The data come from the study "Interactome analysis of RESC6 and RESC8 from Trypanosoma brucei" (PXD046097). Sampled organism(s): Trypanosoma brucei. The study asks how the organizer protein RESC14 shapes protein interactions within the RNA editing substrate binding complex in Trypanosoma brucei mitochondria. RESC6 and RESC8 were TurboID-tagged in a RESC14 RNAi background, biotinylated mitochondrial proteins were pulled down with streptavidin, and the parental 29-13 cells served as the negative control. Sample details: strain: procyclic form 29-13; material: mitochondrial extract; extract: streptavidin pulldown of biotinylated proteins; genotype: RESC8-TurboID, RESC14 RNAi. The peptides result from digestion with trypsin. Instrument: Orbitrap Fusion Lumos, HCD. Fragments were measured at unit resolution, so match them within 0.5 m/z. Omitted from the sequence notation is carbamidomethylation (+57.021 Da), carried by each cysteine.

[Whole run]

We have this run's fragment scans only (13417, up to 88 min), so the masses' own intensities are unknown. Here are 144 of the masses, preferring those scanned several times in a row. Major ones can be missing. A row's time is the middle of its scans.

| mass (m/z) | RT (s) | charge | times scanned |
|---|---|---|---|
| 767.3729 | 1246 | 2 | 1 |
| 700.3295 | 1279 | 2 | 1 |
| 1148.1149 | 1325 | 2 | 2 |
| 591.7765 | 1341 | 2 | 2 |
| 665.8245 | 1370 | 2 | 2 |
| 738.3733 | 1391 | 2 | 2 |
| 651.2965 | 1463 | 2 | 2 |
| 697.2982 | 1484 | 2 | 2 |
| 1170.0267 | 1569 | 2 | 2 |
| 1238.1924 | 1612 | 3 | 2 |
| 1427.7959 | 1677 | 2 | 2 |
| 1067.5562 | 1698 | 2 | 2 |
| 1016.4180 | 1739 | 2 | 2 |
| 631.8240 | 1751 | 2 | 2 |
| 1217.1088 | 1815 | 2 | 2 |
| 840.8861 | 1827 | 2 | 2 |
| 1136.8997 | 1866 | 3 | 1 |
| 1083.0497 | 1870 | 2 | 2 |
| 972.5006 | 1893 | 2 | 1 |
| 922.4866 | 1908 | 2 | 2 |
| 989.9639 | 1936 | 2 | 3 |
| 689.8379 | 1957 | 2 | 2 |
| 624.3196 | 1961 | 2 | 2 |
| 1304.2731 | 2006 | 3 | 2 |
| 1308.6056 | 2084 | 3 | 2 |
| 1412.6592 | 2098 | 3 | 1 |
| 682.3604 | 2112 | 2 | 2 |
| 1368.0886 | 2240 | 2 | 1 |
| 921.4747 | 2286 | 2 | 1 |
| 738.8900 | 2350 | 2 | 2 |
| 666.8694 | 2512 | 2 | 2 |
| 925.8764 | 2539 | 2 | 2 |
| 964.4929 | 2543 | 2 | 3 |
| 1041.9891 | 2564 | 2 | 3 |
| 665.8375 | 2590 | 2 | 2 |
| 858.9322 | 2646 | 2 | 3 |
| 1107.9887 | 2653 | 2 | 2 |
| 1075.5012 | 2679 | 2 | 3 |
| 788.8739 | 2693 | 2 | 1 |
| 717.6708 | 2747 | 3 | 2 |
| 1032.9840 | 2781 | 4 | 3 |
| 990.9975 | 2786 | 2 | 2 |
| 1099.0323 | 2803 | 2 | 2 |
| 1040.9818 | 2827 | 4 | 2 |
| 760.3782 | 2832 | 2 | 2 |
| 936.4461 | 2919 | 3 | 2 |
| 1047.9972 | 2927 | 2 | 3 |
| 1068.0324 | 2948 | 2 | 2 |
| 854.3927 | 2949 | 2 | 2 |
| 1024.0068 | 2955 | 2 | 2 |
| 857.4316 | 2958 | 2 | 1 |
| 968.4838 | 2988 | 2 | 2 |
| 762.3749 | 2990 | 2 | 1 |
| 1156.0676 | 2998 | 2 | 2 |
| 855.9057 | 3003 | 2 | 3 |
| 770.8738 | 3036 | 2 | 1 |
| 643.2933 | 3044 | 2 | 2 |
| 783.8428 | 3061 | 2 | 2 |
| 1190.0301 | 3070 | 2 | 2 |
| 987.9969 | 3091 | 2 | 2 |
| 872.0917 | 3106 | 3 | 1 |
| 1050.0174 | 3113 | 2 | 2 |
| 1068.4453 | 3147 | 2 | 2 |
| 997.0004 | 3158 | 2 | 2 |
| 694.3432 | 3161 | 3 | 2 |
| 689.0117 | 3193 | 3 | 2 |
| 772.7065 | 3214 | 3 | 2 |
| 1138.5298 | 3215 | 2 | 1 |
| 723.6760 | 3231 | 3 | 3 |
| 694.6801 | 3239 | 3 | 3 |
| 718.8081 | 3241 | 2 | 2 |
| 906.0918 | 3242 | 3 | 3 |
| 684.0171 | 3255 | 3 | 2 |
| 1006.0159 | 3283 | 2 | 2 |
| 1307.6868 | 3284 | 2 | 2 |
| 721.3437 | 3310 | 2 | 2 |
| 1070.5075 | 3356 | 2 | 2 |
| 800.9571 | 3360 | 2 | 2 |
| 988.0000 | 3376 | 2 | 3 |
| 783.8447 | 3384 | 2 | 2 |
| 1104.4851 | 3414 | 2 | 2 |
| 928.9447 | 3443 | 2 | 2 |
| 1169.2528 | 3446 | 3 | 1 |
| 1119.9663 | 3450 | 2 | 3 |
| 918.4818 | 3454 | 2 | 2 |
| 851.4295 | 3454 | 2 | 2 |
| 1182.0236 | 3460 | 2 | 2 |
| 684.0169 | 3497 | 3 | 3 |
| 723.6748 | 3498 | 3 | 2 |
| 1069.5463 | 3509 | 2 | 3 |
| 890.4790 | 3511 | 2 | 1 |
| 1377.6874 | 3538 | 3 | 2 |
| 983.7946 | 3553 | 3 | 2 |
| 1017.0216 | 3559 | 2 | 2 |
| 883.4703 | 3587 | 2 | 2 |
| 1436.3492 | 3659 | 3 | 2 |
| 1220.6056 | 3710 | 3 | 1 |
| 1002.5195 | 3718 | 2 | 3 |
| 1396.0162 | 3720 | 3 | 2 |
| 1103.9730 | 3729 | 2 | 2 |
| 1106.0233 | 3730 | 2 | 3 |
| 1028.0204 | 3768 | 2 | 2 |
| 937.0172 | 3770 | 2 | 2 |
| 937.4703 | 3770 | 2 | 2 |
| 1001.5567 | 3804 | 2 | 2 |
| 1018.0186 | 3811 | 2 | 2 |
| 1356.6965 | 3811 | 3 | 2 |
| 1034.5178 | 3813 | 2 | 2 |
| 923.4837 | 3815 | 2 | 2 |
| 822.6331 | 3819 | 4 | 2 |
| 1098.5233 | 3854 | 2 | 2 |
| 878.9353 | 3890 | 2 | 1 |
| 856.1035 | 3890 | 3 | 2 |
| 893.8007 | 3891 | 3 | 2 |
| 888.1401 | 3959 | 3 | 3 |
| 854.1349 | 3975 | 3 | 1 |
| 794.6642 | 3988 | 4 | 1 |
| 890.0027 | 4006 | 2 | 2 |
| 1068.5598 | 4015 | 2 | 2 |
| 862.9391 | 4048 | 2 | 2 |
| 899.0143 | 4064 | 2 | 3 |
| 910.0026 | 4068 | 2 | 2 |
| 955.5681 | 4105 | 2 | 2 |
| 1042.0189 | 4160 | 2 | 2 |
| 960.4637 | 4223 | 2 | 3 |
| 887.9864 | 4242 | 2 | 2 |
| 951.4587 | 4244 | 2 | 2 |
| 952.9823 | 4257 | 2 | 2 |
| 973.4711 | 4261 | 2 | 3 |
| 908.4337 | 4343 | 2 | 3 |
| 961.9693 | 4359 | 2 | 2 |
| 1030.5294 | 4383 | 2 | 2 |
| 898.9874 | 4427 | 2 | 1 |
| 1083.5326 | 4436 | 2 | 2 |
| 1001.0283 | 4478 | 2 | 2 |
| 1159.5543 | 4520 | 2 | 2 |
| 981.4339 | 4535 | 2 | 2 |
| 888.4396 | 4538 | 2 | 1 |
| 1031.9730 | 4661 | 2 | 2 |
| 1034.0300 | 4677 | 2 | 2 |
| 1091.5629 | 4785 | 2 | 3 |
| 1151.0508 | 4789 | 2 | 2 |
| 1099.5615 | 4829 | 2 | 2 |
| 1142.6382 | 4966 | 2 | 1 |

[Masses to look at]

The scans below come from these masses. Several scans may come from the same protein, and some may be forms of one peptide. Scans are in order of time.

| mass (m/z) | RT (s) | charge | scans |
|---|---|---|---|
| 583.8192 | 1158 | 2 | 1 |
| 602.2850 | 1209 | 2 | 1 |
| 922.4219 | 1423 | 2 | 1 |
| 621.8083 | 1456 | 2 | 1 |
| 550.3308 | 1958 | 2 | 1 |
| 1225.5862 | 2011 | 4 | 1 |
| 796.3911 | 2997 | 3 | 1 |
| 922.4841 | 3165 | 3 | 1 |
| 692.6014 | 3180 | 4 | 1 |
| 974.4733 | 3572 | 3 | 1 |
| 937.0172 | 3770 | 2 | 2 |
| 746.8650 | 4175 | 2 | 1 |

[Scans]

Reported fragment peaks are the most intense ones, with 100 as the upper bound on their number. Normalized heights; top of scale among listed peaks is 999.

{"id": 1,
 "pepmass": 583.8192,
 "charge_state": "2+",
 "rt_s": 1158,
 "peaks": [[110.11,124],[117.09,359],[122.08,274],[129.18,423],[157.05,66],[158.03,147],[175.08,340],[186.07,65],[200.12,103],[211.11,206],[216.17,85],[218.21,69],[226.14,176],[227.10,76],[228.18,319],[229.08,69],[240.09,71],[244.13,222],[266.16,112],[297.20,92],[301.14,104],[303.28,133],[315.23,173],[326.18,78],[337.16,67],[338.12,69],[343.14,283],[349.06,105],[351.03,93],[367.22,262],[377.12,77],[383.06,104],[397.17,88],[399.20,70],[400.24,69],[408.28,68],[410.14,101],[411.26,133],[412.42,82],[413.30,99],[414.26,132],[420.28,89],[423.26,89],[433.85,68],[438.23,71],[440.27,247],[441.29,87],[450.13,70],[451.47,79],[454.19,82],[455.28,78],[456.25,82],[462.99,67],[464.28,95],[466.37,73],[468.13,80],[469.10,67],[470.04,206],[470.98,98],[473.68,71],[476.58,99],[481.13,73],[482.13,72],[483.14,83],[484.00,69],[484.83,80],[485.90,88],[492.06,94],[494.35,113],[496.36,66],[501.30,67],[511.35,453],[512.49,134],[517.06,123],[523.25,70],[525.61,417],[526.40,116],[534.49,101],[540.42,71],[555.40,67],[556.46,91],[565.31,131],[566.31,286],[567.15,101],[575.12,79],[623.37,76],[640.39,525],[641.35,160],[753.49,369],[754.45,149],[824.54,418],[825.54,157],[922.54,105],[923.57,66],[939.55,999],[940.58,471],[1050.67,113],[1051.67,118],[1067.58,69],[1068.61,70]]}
Peak assignments: imm H (110.11), y1-H2O (157.05), y1 (175.08), a2 (200.12), b2-NH3 (211.11), b2 (228.18), y2 (303.28), a3 (315.23), b3-NH3 (326.18), b3 (343.14), b4-NH3 (397.17), b4 (414.26), y3-NH3 (423.26), y3 (440.27), y3 isotope (441.29), y4-NH3 (494.35), y4 (511.35), y4 isotope (512.49), y9++ (534.49), y5-NH3 (623.37), y5 (640.39), y5 isotope (641.35), y6 (753.49), y6 isotope (754.45), y7 (824.54), y7 isotope (825.54), y8-NH3 (922.54), y8-NH3 isotope (923.57), y8 (939.55), y8 isotope (940.58), y9 (1067.58)
Leading candidate: VQDAIEAHKR
How sure: 99%
Source protein: Paraflagellar rod component, putative (Tb11.01.5100, Q382I7)

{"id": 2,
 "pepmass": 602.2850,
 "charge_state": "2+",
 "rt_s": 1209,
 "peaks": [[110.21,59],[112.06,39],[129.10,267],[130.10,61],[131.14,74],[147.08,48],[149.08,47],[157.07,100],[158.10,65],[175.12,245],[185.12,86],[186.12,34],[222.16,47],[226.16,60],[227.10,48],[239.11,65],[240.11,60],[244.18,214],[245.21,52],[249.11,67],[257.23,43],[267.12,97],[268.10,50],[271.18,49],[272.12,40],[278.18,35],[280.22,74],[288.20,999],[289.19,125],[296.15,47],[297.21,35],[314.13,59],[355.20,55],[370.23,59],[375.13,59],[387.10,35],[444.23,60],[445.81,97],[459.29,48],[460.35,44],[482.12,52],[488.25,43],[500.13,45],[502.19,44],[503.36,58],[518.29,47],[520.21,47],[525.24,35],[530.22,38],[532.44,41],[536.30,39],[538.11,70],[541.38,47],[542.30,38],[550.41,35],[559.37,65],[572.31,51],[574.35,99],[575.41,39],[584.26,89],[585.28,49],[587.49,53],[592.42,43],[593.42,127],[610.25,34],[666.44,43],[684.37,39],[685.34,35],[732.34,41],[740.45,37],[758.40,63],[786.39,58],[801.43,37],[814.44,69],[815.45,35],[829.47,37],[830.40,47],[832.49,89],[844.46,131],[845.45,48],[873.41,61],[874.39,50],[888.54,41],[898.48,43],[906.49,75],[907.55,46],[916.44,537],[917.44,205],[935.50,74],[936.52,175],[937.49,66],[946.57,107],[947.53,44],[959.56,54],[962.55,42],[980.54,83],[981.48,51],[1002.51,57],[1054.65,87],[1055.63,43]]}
Peak assignments: a2 or y1-H2O (157.07), y1 (175.12), b2 (185.12), y2 (288.20), b3-H2O (296.15), b3 (314.13), y7++ (445.81), b5 (530.22), y4-H2O (541.38), y4 (559.37), precursor-H2O++ (593.42), y6-NH3 (786.39), b7 (801.43), b8 (916.44), b8 isotope (917.44), y8-NH3 (1002.51)
Leading candidate: SPESEDRDIR
How sure: 99%
Source protein: Uncharacterized protein (Tb06.4M18.550, Q584T7)

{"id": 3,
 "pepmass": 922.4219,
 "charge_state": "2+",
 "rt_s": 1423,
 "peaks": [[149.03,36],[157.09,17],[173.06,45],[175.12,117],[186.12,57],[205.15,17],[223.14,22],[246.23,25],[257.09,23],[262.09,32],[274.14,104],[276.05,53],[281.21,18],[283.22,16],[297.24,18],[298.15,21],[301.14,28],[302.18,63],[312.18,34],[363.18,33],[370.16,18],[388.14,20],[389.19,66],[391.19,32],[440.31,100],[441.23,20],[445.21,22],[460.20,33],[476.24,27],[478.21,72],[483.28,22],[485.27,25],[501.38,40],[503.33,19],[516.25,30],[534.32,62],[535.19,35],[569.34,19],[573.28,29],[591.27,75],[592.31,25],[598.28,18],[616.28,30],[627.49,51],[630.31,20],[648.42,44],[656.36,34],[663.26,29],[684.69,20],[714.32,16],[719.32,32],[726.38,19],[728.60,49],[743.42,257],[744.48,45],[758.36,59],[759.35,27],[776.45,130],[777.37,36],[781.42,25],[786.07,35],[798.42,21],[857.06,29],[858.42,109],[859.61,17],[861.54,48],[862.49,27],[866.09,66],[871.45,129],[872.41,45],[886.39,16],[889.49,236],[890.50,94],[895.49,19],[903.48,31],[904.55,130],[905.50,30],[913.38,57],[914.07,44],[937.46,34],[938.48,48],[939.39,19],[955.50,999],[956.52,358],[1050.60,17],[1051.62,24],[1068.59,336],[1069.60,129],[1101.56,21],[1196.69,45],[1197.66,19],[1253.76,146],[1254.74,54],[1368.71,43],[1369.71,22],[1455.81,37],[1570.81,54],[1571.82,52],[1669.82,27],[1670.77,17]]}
Peak assignments: y1 (175.12), a2 (246.23), b2 (274.14), y2 (312.18), b3 (389.19), y4 (440.31), y4 isotope (441.23), b4 (476.24), y5 (569.34), b5-H2O (573.28), b5 (591.27), b5 isotope (592.31), y12++ (627.49), b6-H2O (630.31), b6 (648.42), y6 (656.36), y14++ (728.60), y7 (743.42), y7 isotope (744.48), b7-H2O (758.36), b7 (776.45), b7 isotope (777.37), y15++ (786.07), y8 (858.42), y8 isotope (859.61), y16++ (866.09), b8-H2O (871.45), b8 (889.49), b8 isotope (890.50), y9-H2O (937.46), y9-NH3 (938.48), y9-NH3 isotope (939.39), y9 (955.50), y9 isotope (956.52), y10-H2O (1050.60), y10-NH3 (1051.62), y10 (1068.59), y10 isotope (1069.60), b10 (1101.56), y11 (1196.69), y11 isotope (1197.66), y12 (1253.76), y12 isotope (1254.74), y13 (1368.71), y13 isotope (1369.71), y14 (1455.81), y15 (1570.81), y15 isotope (1571.82), b16 (1669.82), b16 isotope (1670.77)
Leading candidate: LCDSDGKLPDSSEGAHR
How sure: 99%
Source protein: Transmembrane protein (Tb03.48K5.720, Q582P1)

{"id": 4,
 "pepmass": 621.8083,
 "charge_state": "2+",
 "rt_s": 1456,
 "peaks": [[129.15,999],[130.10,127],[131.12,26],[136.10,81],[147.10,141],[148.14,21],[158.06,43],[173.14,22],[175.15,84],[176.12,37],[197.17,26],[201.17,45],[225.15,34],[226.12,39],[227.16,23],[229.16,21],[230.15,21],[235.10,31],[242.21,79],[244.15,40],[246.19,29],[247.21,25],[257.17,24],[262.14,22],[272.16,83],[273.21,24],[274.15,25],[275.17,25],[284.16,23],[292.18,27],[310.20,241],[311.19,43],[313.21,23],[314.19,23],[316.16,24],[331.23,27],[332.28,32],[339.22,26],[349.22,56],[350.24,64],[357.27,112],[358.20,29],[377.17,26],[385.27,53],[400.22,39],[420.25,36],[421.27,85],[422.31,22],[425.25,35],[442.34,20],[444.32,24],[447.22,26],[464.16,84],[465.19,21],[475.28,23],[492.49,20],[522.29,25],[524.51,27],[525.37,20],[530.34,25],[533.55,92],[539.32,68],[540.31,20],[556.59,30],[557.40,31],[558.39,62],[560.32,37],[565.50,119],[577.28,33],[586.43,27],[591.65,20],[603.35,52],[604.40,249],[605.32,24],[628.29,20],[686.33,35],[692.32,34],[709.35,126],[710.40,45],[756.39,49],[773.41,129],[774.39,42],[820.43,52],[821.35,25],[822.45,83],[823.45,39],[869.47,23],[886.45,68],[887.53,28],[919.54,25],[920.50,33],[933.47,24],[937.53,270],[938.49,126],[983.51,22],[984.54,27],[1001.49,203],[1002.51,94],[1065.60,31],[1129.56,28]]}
Peak assignments: y1-H2O (129.15), imm Y (136.10), y1 (147.10), b2-NH3 (225.15), b2 (242.21), y2-H2O (292.18), y2 (310.20), b3-H2O (339.22), b3 (357.27), b3 isotope (358.20), y3 (425.25), a4 (442.34), y4-NH3 (522.29), y4 (539.32), b5 (557.40), y9++ (565.50), y6 (773.41), y6 isotope (774.39), y7-NH3 (869.47), y7 (886.45), y7 isotope (887.53), b8 (933.47), y8-H2O (983.51), y8 (1001.49), y8 isotope (1002.51), y9 (1129.56)
Leading candidate: IKDISM[Oxidation]NDYK
How sure: 99%
Source protein: thioredoxin-dependent peroxiredoxin (Tb08.26N11.460, D6XKT6)

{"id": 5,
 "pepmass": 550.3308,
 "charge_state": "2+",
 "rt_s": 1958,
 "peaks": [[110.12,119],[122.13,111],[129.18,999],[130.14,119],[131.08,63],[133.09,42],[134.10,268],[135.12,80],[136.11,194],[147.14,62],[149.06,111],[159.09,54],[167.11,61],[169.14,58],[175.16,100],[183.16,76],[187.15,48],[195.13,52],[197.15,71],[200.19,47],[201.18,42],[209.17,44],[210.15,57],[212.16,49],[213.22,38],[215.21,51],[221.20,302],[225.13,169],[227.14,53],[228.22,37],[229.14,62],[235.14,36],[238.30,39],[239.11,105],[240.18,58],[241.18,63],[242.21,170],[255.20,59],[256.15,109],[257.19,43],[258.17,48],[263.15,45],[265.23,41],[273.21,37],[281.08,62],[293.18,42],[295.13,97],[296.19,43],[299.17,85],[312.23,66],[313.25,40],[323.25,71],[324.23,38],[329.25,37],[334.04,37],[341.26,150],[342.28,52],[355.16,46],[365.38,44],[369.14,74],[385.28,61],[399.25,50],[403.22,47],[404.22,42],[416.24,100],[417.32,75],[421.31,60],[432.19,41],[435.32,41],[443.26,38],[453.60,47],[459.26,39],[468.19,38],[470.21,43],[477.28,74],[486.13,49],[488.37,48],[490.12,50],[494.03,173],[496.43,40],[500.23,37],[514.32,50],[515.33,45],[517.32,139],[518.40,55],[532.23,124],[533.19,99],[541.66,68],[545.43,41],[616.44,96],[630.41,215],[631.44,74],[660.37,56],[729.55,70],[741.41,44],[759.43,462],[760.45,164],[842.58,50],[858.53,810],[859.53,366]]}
Peak assignments: y1 (175.16), b2-NH3 (225.13), b2 (242.21), y2-NH3 (255.20), y3-NH3 (312.23), b3-H2O (323.25), y3 (329.25), b3 (341.26), y4-NH3 (399.25), y4 (416.24), y9++ (494.03), y5-NH3 (500.23), y5 (517.32), y5 isotope (518.40), y6 (630.41), y6 isotope (631.44), y7-H2O (741.41), y7 (759.43), y7 isotope (760.45), y8 (858.53), y8 isotope (859.53)
Leading candidate: LKVELTSGPR
How sure: 99%
Source protein: Transmembrane protein (Tb03.48K5.720, Q582P1)

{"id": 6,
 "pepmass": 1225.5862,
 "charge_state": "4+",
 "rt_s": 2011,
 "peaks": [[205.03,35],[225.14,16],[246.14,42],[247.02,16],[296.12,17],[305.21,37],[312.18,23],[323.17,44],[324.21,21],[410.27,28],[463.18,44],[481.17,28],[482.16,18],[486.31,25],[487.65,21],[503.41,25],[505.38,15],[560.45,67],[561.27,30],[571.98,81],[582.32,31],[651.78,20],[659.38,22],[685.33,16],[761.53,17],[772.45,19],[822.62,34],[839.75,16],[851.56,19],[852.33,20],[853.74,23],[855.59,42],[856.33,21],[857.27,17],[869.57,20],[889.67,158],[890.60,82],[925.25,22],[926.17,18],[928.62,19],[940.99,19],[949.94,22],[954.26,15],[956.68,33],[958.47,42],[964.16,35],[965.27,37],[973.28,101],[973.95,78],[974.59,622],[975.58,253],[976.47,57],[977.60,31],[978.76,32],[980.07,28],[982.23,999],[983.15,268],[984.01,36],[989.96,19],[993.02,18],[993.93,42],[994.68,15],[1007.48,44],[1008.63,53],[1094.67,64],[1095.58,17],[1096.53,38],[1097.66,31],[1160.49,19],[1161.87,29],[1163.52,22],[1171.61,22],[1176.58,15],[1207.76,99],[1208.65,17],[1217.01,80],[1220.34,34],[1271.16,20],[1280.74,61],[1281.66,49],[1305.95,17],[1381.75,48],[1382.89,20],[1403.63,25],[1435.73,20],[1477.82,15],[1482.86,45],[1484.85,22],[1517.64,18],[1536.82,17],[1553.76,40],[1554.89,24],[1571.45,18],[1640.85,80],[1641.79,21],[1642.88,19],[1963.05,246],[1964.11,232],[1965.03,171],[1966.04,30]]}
Peak assignments: no assignments
Leading candidate: no peptide assigned

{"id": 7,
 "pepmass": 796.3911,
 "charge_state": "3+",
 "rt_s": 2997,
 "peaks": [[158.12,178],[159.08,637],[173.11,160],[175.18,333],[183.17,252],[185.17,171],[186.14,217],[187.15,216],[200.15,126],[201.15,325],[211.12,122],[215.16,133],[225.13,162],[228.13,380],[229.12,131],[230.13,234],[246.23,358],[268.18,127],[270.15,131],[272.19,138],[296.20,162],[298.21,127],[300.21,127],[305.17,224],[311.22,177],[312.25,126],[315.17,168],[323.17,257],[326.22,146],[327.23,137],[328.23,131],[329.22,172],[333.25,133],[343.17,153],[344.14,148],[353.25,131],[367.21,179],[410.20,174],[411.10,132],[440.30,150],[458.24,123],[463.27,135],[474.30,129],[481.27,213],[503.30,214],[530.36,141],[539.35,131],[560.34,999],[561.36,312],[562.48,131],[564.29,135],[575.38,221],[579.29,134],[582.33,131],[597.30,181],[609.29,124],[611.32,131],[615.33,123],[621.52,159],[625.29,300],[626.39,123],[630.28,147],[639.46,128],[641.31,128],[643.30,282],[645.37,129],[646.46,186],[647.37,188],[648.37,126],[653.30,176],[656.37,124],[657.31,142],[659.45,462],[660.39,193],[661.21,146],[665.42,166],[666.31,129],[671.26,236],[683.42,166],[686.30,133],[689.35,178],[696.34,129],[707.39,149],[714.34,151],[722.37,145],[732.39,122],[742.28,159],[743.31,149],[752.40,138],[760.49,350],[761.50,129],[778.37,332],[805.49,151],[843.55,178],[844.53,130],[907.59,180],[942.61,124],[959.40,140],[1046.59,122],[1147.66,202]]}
Peak assignments: no assignments
Leading candidate: unidentified

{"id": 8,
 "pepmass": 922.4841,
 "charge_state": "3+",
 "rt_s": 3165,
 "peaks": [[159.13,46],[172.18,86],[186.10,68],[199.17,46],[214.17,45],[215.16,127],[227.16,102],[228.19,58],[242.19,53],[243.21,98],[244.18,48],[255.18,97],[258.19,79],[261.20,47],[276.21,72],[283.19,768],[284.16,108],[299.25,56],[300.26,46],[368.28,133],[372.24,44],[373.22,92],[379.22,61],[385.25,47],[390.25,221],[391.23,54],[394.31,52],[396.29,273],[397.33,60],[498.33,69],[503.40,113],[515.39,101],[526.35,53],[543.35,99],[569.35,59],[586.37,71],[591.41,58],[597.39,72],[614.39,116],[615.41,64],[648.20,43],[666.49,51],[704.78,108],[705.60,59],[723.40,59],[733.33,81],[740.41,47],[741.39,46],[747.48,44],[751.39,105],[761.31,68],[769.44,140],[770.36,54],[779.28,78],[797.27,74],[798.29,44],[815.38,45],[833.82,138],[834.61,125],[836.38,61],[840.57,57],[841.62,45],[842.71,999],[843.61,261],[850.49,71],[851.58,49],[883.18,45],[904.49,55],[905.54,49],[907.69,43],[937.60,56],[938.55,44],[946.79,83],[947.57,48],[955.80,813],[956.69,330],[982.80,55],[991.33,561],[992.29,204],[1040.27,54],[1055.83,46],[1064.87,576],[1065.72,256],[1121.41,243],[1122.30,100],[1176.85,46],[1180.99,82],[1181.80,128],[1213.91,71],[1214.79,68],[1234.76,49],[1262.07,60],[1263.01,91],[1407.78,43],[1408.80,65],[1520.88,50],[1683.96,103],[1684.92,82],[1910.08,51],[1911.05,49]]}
Peak assignments: a2 (215.16), b2 (243.21), y2-H2O (258.19), y2 (276.21), y3-H2O (372.24), y3-NH3 (373.22), b4-H2O (379.22), y3 (390.25), y3 isotope (391.23), y4 (503.40), y10++ (569.35), y5 (666.49), y15++ (842.71), y8 (937.60), y17-H2O++ (946.79), y17++ (955.80), y18++ (991.33), y19++ (1064.87), y20++ (1121.41), y22++ (1213.91), y11 (1234.76), y15 (1683.96), y15 isotope (1684.92), y17 (1910.08), y17 isotope (1911.05)
Leading candidate: LEPGQLFAPEPPVRPAESPSYINEK
How sure: 99%
Source protein: Transmembrane protein (Tb03.48K5.720, Q582P1)

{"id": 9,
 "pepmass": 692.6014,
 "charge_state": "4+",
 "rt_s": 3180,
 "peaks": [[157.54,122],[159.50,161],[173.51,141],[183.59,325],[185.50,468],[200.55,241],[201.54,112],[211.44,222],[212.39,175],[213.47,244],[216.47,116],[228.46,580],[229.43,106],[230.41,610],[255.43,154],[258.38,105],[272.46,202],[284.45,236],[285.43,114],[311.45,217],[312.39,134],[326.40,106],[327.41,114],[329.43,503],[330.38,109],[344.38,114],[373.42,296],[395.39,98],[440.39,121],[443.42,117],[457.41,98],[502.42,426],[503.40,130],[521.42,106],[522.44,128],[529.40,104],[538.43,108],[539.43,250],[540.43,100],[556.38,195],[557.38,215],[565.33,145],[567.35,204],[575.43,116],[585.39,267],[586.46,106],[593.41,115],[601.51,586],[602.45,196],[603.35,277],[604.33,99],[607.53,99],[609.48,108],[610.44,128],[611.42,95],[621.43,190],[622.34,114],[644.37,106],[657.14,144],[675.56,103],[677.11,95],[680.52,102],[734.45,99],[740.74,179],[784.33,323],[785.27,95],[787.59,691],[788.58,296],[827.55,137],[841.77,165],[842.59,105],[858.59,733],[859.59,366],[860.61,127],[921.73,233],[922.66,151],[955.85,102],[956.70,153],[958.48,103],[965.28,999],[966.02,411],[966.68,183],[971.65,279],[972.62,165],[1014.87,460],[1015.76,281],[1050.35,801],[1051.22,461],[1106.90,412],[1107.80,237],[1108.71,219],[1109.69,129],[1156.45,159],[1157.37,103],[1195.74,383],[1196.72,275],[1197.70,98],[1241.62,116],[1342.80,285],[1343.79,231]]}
Peak assignments: y2 (272.46), b3 (329.43), y3 (373.42), b4-NH3 (440.39), b4 (457.41), y4 (502.42), y4 isotope (503.40), b5-H2O (538.43), b5-NH3 (539.43), b5-NH3 isotope (540.43), b5 (556.38), y5 (601.51), y5 isotope (602.45), y12++ (740.74), y13++ (784.33), y6 (787.59), y6 isotope (788.58), y14++ (841.77), y7 (858.59), y7 isotope (859.59), y15++ (921.73), b17++ (955.85), y16++ (965.28), y8 (971.65), y8 isotope (972.62), y17++ (1014.87), y18++ (1050.35), y19++ (1106.90), y9 (1108.71), y9 isotope (1109.69), y20++ (1156.45), y10 (1195.74), y10 isotope (1196.72), y11 (1342.80), y11 isotope (1343.79)
Leading candidate: LNTQVIAVSCDSHFSHLAWVETPR
How sure: 99%
Source protein: thioredoxin-dependent peroxiredoxin (Tb08.26N11.460, D6XKT6)

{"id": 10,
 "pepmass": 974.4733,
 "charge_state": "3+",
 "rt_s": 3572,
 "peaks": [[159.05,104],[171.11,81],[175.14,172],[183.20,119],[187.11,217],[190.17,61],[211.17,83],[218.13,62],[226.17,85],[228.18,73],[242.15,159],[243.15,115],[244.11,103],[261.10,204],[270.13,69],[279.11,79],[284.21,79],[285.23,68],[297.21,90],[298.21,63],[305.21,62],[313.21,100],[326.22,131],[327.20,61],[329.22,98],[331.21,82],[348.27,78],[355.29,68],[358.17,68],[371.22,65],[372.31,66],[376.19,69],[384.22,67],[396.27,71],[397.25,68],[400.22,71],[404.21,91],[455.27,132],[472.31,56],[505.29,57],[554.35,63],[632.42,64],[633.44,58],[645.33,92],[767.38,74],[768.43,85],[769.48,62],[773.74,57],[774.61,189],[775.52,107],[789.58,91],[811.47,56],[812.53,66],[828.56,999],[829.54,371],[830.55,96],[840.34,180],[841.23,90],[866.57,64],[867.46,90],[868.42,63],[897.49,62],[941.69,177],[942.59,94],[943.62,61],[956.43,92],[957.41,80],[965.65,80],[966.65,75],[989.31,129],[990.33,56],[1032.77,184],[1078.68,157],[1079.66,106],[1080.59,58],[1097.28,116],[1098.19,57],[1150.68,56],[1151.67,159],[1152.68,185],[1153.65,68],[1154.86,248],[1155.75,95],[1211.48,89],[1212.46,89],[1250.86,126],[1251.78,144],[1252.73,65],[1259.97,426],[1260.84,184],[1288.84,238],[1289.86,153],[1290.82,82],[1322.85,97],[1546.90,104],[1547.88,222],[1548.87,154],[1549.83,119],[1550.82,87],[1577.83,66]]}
Peak assignments: y1 (175.14), b2 (187.11), b3-H2O (226.17), a4 (376.19), b4 (404.21), y6 (632.42), y8-NH3 (811.47), y8 (828.56), y8 isotope (829.54), y9 (941.69), y9 isotope (942.59), y18++ (989.31), y19++ (1032.77), y10 (1078.68), y10 isotope (1079.66), y20++ (1097.28), y21++ (1154.86), y22++ (1211.48), y23-H2O++ (1250.86), y23++ (1259.97), y12 (1288.84), y12 isotope (1289.86)
Leading candidate: GEGCPLDESGQLECTPIHIPVSLAADR
How sure: 99%
Source protein: Uncharacterized protein (Tb10.26.0530, Q389J8)

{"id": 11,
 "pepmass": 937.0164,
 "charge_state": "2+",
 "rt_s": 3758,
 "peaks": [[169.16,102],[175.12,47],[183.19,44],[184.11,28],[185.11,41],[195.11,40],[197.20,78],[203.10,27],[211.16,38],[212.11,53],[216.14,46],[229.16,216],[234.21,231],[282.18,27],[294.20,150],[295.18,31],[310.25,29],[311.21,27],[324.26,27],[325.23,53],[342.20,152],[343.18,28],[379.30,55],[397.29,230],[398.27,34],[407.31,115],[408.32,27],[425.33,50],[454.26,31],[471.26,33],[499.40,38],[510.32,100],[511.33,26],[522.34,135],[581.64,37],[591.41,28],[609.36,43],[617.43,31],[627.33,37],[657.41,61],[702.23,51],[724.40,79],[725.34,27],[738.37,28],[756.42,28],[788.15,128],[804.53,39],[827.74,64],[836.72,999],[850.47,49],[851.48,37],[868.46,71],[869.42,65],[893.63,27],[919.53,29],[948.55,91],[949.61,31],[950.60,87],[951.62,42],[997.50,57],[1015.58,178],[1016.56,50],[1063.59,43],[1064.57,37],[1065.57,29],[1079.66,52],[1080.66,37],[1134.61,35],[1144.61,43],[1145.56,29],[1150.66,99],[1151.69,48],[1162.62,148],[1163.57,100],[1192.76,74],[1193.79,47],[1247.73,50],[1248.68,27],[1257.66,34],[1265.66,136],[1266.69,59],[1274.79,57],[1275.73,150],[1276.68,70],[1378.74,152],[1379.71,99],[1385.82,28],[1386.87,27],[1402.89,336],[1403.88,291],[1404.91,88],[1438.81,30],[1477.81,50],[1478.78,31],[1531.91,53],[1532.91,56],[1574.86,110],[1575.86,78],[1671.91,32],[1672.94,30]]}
Peak assignments: b2-H2O (211.16), b2-NH3 (212.11), b2 (229.16), b3-H2O (324.26), b3-NH3 (325.23), b3 (342.20), b4-NH3 (454.26), b4 (471.26), y5 (617.43), y7 (893.63), y8 (950.60), y8 isotope (951.62), y9 (1079.66), y9 isotope (1080.66), y10 (1192.76), y10 isotope (1193.79), y12-NH3 (1385.82), y12-NH3 isotope (1386.87), y12 (1402.89), y12 isotope (1403.88), y13 (1531.91), y13 isotope (1532.91)
Leading candidate: NNLEPILEGYISNLRK
How sure: 90%

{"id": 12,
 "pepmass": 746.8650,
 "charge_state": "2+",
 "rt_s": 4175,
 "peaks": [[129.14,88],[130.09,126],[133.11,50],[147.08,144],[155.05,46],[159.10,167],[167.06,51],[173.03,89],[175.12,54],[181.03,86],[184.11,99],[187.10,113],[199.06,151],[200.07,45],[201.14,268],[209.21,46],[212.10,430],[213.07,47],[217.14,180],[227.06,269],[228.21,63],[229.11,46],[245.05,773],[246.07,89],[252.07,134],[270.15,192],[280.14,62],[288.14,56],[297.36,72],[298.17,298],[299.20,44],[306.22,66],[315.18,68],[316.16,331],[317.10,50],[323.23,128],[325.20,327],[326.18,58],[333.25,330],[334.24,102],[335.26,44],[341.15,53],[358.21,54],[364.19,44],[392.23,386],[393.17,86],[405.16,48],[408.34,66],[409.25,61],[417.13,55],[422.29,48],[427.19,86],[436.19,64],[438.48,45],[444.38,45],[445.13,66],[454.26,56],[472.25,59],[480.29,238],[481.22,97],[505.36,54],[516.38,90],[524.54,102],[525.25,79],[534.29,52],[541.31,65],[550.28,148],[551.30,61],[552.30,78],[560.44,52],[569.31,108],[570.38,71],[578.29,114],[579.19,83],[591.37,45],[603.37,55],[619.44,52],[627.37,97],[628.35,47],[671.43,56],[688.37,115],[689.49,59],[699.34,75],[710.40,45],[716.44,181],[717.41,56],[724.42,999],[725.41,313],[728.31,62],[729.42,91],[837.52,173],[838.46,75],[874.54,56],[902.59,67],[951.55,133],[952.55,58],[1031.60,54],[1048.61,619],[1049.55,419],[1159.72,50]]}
Peak assignments: y1-H2O (129.14), y1-NH3 (130.09), y1 (147.08), imm W (159.10), a2 (217.14), b2-H2O (227.06), b2 (245.05), a3 (288.14), b3-H2O (298.17), y2-H2O (315.18), b3 (316.16), y2 (333.25), a4 (417.13), b4-H2O (427.19), b4 (445.13), y3 (480.29), y3 isotope (481.22), y4 (627.37), y5 (724.42), y5 isotope (725.41), y6 (837.52), y7 (951.55), y7 isotope (952.55), y8-NH3 (1031.60), y8 (1048.61), y8 isotope (1049.55), y9-H2O (1159.72)
Leading candidate: EDAEPNLPFFWK
How sure: 99%
Source protein: Nucleobase/nucleoside transporter 8.1 (Tb11.02.1105, Q386F0)

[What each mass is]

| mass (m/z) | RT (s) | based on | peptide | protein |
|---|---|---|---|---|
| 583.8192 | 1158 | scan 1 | VQDAIEAHKR | Paraflagellar rod component, putative (Q382I7) |
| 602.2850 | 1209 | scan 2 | SPESEDRDIR | Tb06.4M18.550 |
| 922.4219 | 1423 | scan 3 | LCDSDGKLPDSSEGAHR | Tb03.48K5.720 |
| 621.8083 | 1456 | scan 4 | IKDISM[Oxidation]NDYK | Tb08.26N11.460 |
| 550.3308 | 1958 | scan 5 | LKVELTSGPR | Tb03.48K5.720 |
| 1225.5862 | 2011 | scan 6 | unknown | - |
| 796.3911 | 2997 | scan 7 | unknown | - |
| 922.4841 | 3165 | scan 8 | LEPGQLFAPEPPVRPAESPSYINEK | Tb03.48K5.720 |
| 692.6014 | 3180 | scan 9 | LNTQVIAVSCDSHFSHLAWVETPR | Tb08.26N11.460 |
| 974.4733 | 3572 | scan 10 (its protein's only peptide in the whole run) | GEGCPLDESGQLECTPIHIPVSLAADR | Uncharacterized protein (Q389J8) (rests on one peptide) |
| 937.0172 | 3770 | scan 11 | NNLEPILEGYISNLRK | - |
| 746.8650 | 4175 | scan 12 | EDAEPNLPFFWK | Nucleobase/nucleoside transporter 8.1 (Q386F0) |

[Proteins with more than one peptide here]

- Scans 3, 5 and 8: 3 peptides of Transmembrane protein (Tb03.48K5.720, Q582P1). These scans cover residues 69-93, 269-278 and 308-324 of its 474 residues.
- Scans 4 and 9: 2 peptides of thioredoxin-dependent peroxiredoxin (Tb08.26N11.460, D6XKT6). These scans cover residues 55-64 and 98-121 of its 226 residues.